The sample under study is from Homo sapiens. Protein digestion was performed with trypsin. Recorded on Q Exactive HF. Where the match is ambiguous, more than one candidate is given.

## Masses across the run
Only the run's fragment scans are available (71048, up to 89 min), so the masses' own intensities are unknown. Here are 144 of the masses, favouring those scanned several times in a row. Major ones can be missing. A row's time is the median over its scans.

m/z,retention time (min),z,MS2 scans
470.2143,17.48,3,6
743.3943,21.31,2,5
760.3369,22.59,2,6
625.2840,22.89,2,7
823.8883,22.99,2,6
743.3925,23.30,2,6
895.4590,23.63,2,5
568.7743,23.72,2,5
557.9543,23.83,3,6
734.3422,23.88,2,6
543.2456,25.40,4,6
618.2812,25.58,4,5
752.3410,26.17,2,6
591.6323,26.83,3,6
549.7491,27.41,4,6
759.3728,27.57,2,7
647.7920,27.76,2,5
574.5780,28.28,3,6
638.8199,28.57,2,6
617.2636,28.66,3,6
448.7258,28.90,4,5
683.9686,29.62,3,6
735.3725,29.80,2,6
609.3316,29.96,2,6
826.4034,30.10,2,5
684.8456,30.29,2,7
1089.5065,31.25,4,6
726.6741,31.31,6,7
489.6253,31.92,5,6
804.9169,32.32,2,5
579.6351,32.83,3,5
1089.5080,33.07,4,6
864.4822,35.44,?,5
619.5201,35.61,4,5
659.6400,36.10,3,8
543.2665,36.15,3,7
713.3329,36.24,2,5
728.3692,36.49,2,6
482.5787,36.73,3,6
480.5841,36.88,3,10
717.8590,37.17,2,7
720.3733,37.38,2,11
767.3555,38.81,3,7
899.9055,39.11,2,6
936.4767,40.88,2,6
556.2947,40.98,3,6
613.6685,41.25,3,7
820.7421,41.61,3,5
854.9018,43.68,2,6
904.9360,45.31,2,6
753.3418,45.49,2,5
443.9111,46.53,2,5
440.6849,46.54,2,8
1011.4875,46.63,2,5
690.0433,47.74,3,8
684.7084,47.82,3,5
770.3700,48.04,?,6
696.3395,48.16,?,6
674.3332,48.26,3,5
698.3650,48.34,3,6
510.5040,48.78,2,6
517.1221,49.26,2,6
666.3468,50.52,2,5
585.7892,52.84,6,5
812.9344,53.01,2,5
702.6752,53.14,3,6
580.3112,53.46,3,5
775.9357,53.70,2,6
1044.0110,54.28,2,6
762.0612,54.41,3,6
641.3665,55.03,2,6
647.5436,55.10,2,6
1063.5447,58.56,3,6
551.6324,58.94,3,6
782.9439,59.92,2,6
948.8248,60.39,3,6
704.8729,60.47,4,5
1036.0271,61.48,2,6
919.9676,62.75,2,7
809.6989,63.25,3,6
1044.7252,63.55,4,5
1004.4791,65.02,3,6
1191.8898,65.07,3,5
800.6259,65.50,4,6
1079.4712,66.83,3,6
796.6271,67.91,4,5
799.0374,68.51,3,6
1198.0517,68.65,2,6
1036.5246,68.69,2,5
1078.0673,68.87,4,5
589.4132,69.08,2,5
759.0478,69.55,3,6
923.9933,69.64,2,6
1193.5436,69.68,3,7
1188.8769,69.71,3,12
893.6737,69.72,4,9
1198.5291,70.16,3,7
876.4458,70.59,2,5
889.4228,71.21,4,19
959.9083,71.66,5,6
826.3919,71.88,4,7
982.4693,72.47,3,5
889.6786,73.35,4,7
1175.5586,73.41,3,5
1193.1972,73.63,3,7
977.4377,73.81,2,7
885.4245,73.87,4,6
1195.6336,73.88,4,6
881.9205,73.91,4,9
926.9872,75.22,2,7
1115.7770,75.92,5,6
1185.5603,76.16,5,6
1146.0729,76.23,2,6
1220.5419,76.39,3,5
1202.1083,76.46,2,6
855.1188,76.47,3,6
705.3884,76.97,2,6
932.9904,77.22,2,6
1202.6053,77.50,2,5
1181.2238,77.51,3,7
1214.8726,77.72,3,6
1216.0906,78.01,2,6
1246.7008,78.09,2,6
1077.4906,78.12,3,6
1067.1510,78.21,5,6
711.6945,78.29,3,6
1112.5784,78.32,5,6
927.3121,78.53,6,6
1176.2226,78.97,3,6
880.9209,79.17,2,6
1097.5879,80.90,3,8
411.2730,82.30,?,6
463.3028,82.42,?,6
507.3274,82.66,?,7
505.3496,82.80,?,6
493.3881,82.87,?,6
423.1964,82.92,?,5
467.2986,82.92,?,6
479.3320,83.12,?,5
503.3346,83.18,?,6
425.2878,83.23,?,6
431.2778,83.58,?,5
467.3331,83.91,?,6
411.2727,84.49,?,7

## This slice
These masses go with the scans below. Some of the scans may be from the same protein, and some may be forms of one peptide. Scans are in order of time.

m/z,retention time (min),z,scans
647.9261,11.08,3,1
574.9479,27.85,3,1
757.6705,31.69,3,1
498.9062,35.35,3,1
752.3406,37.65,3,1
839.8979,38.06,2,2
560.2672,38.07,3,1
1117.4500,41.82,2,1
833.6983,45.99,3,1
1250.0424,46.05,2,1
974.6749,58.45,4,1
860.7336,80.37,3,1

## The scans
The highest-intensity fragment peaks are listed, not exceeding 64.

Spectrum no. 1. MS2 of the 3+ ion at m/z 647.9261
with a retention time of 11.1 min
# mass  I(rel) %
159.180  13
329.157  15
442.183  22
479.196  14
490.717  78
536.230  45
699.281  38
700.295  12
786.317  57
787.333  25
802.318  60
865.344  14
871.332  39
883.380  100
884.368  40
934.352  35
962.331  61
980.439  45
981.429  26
Call: N(deam)GRPC(cam)SEC(cam)PPSYGGSC(cam)R
Assignment confidence: probable
Annotation: 329.157 (b3), 442.183 (y8²⁺), 479.196 (y4), 490.717 (y9²⁺), 536.230 (y5), 699.281 (y6), 786.317 (y7), 802.318 (b7), 883.380 (y8), 934.352 (a8), 962.331 (b8), 980.439 (y9)

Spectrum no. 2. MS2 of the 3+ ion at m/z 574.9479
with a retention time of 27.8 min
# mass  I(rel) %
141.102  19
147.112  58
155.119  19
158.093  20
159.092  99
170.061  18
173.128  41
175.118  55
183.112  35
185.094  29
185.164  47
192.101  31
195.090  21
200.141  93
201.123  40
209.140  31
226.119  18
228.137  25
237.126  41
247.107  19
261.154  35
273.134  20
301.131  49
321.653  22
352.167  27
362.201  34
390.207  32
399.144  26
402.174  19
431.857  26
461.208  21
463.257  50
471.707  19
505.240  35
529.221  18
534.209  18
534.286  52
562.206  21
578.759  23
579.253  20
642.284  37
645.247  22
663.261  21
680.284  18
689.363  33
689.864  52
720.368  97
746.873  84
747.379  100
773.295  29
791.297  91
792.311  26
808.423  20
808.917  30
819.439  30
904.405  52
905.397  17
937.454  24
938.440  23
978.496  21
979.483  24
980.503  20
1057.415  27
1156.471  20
Call: C(cam)THYTQIVWATTNK
Assignment confidence: secure
Annotation: 147.112 (y1), 159.092 (imm W), 261.154 (y2), 362.201 (y3), 399.144 (b3), 402.174 (internal THY), 463.257 (y4), 534.209 (a4), 534.286 (y5), 562.206 (b4), 645.247 (b5-H2O), 663.261 (b5), 720.368 (y6), 773.295 (b6-H2O), 819.439 (y7), 904.405 (b7)

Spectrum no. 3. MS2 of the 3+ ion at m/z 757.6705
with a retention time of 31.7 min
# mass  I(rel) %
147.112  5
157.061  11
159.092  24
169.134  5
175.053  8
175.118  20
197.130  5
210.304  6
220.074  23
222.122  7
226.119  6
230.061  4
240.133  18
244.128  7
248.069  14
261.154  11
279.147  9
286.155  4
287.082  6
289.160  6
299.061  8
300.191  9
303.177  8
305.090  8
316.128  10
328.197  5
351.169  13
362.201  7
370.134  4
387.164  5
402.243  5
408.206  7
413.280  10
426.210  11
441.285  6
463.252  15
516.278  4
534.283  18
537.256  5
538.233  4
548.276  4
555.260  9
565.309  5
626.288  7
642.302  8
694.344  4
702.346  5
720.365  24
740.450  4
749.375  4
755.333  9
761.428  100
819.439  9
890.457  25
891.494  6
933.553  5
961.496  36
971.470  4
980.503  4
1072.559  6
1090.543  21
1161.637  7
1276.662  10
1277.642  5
Against scan 2, this peptide measures about 548.17 Da heavier. Recurring here: scan 2's y1, y2, y3, y4, y5, y6 and y7.
Call: C(cam)SGPM(ox)C(cam)THYTQIVWATTNK
Assignment confidence: secure
Annotation: 147.112 (y1), 159.092 (imm W), 220.074 (a2), 230.061 (b2-H2O), 244.128 (y2-NH3), 248.069 (b2), 261.154 (y2), 287.082 (b3-H2O), 305.090 (b3), 362.201 (y3), 463.252 (y4), 516.278 (y5-H2O), 534.283 (y5), 702.346 (y6-H2O), 720.365 (y6), 819.439 (y7), 1161.637 (y10)

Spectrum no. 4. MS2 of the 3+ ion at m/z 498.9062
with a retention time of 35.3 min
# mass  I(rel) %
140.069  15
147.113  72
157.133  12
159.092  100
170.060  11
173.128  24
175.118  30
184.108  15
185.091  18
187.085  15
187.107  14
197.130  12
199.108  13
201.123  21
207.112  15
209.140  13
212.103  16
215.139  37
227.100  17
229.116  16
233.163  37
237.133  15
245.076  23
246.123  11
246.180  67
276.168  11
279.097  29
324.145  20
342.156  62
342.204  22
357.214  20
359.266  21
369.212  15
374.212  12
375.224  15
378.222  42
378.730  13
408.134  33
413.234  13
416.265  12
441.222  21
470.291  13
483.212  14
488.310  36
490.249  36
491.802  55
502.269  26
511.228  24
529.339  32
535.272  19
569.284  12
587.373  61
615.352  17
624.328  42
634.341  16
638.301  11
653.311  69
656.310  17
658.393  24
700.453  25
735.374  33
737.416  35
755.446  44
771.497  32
Call: GFHVQSWYDEVK
Assignment confidence: secure
Annotation: 147.113 (y1), 159.092 (imm W), 187.085 (b2-H2O), 246.180 (y2), 324.145 (b3-H2O), 342.156 (b3), 357.214 (y3-H2O), 375.224 (y3), 441.222 (b4), 490.249 (y4), 569.284 (b5), 638.301 (b6-H2O), 653.311 (y5), 656.310 (b6)

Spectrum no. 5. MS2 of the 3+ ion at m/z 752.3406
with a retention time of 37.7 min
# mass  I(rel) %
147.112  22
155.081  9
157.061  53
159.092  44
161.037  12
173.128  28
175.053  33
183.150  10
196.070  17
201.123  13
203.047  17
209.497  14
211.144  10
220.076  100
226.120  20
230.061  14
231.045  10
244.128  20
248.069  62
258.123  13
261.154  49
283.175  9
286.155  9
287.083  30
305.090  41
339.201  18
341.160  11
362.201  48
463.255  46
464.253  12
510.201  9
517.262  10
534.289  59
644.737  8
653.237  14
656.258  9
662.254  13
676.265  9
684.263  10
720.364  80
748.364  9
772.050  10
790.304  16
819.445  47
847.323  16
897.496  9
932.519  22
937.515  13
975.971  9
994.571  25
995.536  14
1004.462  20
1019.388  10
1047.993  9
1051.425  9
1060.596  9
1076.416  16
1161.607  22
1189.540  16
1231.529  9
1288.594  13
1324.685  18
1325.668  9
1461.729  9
Against scan 3, the neutral mass is about 15.99 Da lighter. The peaks in common include scan 3's b3, y1, y2, y3, y4, y5, y6 and y7.
Call: C(cam)SGPMC(cam)THYTQIVWATTNK
Assignment confidence: secure
Annotation: 147.112 (y1), 155.081 (internal GP), 159.092 (imm W), 220.076 (a2), 230.061 (b2-H2O), 244.128 (y2-NH3), 248.069 (b2), 258.123 (internal WA), 261.154 (y2), 286.155 (internal VW), 287.083 (b3-H2O), 305.090 (b3), 362.201 (y3), 463.255 (y4), 517.262 (y5-NH3), 534.289 (y5), 653.237 (b11-H2O²⁺), 662.254 (b11²⁺), 720.364 (y6), 790.304 (internal PMC(cam)THY), 819.445 (y7), 932.519 (y8), 975.971 (y16²⁺), 1004.462 (y17²⁺), 1047.993 (y18²⁺), 1060.596 (y9), 1161.607 (y10), 1324.685 (y11), 1461.729 (y12)

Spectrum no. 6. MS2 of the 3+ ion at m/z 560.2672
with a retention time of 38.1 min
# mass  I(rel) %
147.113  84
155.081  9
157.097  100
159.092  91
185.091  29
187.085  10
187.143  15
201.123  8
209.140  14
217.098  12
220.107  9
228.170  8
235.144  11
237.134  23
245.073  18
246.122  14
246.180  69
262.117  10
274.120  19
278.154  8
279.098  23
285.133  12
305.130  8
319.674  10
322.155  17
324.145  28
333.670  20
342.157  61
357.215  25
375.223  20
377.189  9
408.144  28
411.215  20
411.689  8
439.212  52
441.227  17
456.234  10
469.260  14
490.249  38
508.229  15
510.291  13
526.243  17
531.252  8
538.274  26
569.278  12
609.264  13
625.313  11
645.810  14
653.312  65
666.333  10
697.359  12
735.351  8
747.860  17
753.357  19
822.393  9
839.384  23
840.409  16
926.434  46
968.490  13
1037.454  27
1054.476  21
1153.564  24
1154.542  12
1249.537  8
Compared with scan 4, the neutral mass is about 184.08 Da heavier. The peaks in common include scan 4's y1, y2, y3, y4 and y5. Shifted by that mass: scan 4's b3 to 526.243 (b5 here), b4 to 625.313 (b6 here), b5 to 753.357 (b7 here), b6 to 840.409 (b8 here).
Call: SPGFHVQSWYDEVK
Assignment confidence: secure
Annotation: 147.113 (y1), 155.081 (internal PG), 157.097 (a2), 159.092 (imm W), 185.091 (b2), 209.140 (internal HV-CO), 228.170 (y2-H2O), 237.134 (internal HV), 246.122 (internal SW-CO), 246.180 (y2), 274.120 (internal SW), 279.098 (internal YD), 285.133 (internal FH), 342.157 (internal GFH), 357.215 (y3-H2O), 375.223 (y3), 377.189 (b7²⁺), 411.689 (y6-NH3²⁺), 439.212 (internal PGFH), 441.227 (internal GFHV), 490.249 (y4), 508.229 (b5-H2O), 526.243 (b5), 531.252 (y13³⁺), 538.274 (internal PGFHV), 625.313 (b6), 645.810 (y10²⁺), 653.312 (y5), 666.333 (internal PGFHVQ), 735.351 (b7-H2O), 747.860 (y12²⁺), 753.357 (b7), 822.393 (b8-H2O), 839.384 (y6), 840.409 (b8), 926.434 (y7), 1037.454 (y8-NH3), 1054.476 (y8), 1153.564 (y9)

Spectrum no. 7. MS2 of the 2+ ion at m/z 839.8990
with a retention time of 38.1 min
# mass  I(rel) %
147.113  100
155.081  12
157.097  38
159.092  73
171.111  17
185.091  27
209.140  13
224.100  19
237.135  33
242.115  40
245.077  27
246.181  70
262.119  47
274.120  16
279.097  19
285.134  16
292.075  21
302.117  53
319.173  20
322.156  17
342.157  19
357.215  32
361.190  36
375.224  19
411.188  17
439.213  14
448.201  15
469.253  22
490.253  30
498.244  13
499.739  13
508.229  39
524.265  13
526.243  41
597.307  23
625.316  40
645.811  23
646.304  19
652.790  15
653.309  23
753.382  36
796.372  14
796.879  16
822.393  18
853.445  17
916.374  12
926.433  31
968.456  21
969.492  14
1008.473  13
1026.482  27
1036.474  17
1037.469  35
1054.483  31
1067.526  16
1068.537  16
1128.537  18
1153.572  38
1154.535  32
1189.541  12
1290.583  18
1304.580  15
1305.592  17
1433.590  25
The same neutral mass as scan 6, in a different charge state and at about the same time. Recurring here: that scan's y2, y3, y4, y5, y7, y8, y9 and y10²⁺.
Call: SPGFHVQSWYDEVK
Assignment confidence: secure
Annotation: 147.113 (y1), 155.081 (internal PG), 157.097 (a2), 159.092 (imm W), 185.091 (b2), 209.140 (internal HV-CO), 224.100 (b3-H2O), 237.135 (internal HV), 242.115 (b3), 245.077 (internal DE), 246.181 (y2), 274.120 (internal SW), 279.097 (internal YD), 285.134 (internal FH), 342.157 (internal GFH), 357.215 (y3-H2O), 375.224 (y3), 439.213 (internal PGFH), 490.253 (y4), 498.244 (a5), 508.229 (b5-H2O), 526.243 (b5), 625.316 (b6), 645.811 (y10²⁺), 652.790 (b11²⁺), 653.309 (y5), 753.382 (b7), 796.372 (y13²⁺), 796.879 (y13²⁺ isotope), 822.393 (b8-H2O), 926.433 (y7), 1008.473 (b9-H2O), 1026.482 (b9), 1036.474 (y8-H2O), 1037.469 (y8-NH3), 1054.483 (y8), 1153.572 (y9), 1189.541 (b10), 1304.580 (b11), 1305.592 (b11 isotope), 1433.590 (b12)

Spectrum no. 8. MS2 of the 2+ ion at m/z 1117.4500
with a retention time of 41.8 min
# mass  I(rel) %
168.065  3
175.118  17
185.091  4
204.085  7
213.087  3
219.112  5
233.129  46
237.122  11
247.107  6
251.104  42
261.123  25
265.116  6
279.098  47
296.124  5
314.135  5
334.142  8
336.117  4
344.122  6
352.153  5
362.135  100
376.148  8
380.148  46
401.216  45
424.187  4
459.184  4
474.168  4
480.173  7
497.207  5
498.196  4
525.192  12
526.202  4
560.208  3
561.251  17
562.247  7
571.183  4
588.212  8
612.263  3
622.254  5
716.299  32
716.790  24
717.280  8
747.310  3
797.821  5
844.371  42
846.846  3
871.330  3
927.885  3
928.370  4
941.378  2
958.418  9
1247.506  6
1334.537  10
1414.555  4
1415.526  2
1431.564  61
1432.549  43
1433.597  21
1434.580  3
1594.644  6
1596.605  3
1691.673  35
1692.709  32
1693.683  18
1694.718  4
Call: DYTYPYPSEC(cam)NPWC(cam)PER
Assignment confidence: secure
Annotation: 175.118 (y1), 185.091 (internal PS), 233.129 (internal YP-CO), 251.104 (a2), 261.123 (internal YP), 279.098 (b2), 296.124 (internal PSE-H2O), 314.135 (internal PSE), 352.153 (a3), 362.135 (b3-H2O), 380.148 (b3), 401.216 (y3), 424.187 (internal YPY), 474.168 (internal PSEC(cam)), 525.192 (b4-H2O), 561.251 (y4), 588.212 (internal PSEC(cam)N), 622.254 (b5-H2O), 716.299 (y11²⁺), 747.310 (y5), 797.821 (y12²⁺), 844.371 (y6), 927.885 (y14²⁺), 941.378 (y7-NH3), 958.418 (y7), 1247.506 (y9), 1334.537 (y10), 1414.555 (y11-NH3), 1431.564 (y11), 1594.644 (y12), 1691.673 (y13)

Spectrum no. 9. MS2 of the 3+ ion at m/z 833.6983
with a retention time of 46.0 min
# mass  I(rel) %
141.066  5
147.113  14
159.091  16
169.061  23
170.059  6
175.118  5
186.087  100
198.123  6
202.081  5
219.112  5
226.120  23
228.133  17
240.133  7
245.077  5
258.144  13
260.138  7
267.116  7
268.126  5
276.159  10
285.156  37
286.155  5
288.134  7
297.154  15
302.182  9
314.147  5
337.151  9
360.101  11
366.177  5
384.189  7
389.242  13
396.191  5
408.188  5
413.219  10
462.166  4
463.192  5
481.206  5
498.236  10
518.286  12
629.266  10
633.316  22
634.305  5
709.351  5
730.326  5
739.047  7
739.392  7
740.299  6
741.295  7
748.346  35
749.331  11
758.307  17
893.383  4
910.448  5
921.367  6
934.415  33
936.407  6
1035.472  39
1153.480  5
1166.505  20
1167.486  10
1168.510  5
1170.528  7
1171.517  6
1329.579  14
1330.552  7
Call: GQVQPQASNMEYMTWDDELEK
Assignment confidence: secure
Annotation: 147.113 (y1), 159.091 (imm W), 169.061 (b2-NH3), 186.087 (b2), 226.120 (internal QP), 245.077 (internal DE), 258.144 (y2-H2O), 268.126 (b3-NH3), 276.159 (y2), 285.156 (b3), 288.134 (internal TW), 384.189 (internal PQAS), 389.242 (y3), 396.191 (b4-NH3), 413.219 (b4), 462.166 (internal SNME), 498.236 (internal PQASN), 518.286 (y4), 633.316 (y5), 709.351 (b7), 730.326 (y6-H2O), 748.346 (y6), 910.448 (b9), 934.415 (y7), 1035.472 (y8), 1153.480 (b11-NH3), 1166.505 (y9), 1170.528 (b11), 1329.579 (y10)

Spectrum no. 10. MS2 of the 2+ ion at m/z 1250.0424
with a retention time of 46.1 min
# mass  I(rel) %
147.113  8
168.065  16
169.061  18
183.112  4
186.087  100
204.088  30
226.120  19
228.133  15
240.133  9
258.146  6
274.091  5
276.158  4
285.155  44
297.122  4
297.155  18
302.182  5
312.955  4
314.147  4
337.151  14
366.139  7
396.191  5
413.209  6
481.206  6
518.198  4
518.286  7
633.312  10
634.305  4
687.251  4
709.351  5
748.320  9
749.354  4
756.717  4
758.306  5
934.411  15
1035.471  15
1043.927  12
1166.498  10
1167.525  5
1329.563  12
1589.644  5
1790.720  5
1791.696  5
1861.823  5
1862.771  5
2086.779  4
Same neutral mass as scan 9, at another charge and at about the same time. Recurring here: that scan's y1, y2, y4, y5, y7, y8, y9 and y10.
Call: GQVQPQASNMEYMTWDDELEK
Assignment confidence: secure
Annotation: 147.113 (y1), 169.061 (b2-NH3), 186.087 (b2), 226.120 (internal QP), 228.133 (internal QV), 258.146 (y2-H2O), 276.158 (y2), 285.155 (b3), 297.155 (internal PQA), 396.191 (b4-NH3), 413.209 (b4), 518.286 (y4), 633.312 (y5), 709.351 (b7), 934.411 (y7), 1035.471 (y8), 1043.927 (y17²⁺), 1166.498 (y9), 1329.563 (y10), 1589.644 (y12), 1790.720 (y14)

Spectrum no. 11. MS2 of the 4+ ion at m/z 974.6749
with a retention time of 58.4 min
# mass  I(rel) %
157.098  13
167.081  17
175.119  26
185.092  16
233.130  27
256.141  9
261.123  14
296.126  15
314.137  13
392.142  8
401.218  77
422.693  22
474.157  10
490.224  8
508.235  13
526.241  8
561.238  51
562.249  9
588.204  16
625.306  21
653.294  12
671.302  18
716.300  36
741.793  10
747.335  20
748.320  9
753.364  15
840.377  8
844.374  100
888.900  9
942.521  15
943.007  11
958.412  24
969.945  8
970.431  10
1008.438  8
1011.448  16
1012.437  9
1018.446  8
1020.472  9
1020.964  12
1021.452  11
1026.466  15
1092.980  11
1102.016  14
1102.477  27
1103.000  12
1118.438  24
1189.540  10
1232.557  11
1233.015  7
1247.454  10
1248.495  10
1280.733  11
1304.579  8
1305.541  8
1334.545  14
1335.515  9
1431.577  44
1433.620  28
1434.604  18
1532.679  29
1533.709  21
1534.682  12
Call: SPGFHVQSWYDEVKDYTYPYPSEC(cam)NPWC(cam)PER with an M+2 precursor
Assignment confidence: secure
Annotation: 157.098 (a2), 167.081 (b2-H2O), 175.119 (y1), 185.092 (b2), 233.130 (internal YP-CO), 261.123 (internal YP), 296.126 (internal PSE-H2O), 314.137 (internal PSE), 401.218 (y3), 422.693 (y6²⁺), 508.235 (b5-H2O), 526.241 (b5), 561.238 (y4), 625.306 (b6), 716.300 (y11²⁺), 747.335 (y5), 753.364 (b7), 844.374 (y6), 958.412 (y7), 969.945 (b16²⁺), 1011.448 (b17-H2O²⁺), 1020.472 (b17²⁺), 1026.466 (b9), 1092.980 (b18-H2O²⁺), 1118.438 (y8), 1189.540 (b10), 1304.579 (b11), 1334.545 (y10), 1431.577 (y11), 1433.620 (b12), 1434.604 (y22²⁺), 1532.679 (b13)

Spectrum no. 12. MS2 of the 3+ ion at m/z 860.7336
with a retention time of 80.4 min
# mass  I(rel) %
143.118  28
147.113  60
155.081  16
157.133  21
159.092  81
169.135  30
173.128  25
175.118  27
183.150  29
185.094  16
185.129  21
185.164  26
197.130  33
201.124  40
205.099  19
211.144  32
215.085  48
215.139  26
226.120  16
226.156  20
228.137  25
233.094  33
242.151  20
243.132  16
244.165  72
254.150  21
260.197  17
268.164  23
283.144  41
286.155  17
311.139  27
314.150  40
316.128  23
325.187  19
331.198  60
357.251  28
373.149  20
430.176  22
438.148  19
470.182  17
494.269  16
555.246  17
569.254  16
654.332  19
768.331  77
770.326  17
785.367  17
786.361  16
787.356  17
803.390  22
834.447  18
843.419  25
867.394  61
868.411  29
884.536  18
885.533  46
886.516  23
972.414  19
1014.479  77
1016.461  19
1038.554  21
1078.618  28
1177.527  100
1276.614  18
Call: MTVWGEVWENAVYFVC(cam)NYSPK with an M+1 precursor
Assignment confidence: probable
Annotation: 147.113 (y1), 159.092 (imm W), 173.128 (internal TV-CO), 185.094 (internal SP), 201.124 (internal TV), 205.099 (a2), 215.085 (b2-H2O), 226.156 (y2-H2O), 233.094 (b2), 244.165 (y2), 283.144 (internal YF-CO), 286.155 (internal VW), 311.139 (internal YF), 314.150 (b3-H2O), 316.128 (internal WE), 331.198 (y3), 373.149 (internal WGE), 494.269 (y4), 768.331 (y6), 785.367 (b7-H2O), 787.356 (y13-NH3²⁺), 803.390 (b7), 867.394 (y7), 1014.479 (y8), 1177.527 (y9), 1276.614 (y10)

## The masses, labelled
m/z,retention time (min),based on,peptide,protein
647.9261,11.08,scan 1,N(deam)GRPC(cam)SEC(cam)PPSYGGSC(cam)R,CRISPLD2
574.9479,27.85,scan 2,C(cam)THYTQIVWATTNK,CRISPLD2
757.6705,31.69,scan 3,C(cam)SGPM(ox)C(cam)THYTQIVWATTNK,CRISPLD2
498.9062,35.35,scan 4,GFHVQSWYDEVK,CRISPLD2
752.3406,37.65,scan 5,C(cam)SGPMC(cam)THYTQIVWATTNK,CRISPLD2
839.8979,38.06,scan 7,SPGFHVQSWYDEVK,CRISPLD2
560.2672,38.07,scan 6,SPGFHVQSWYDEVK,CRISPLD2
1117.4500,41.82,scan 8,DYTYPYPSEC(cam)NPWC(cam)PER,CRISPLD2
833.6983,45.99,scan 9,GQVQPQASNMEYMTWDDELEK,CRISPLD2
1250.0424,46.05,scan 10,GQVQPQASNMEYMTWDDELEK,CRISPLD2
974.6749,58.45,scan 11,SPGFHVQSWYDEVKDYTYPYPSEC(cam)NPWC(cam)PER with an M+2 precursor,CRISPLD2
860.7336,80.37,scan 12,MTVWGEVWENAVYFVC(cam)NYSPK with an M+1 precursor,CRISPLD2

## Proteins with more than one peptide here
- Scans 1, 2, 3, 4, 5, 6, 7, 8, 9, 10, 11 and 12: 9 peptides of Cysteine-rich secretory protein LCCL domain-containing 2 (CRISPLD2, Q9H0B8). These scans cover residues 68-88, 123-172, 183-203 and 214-230 of its 497 residues.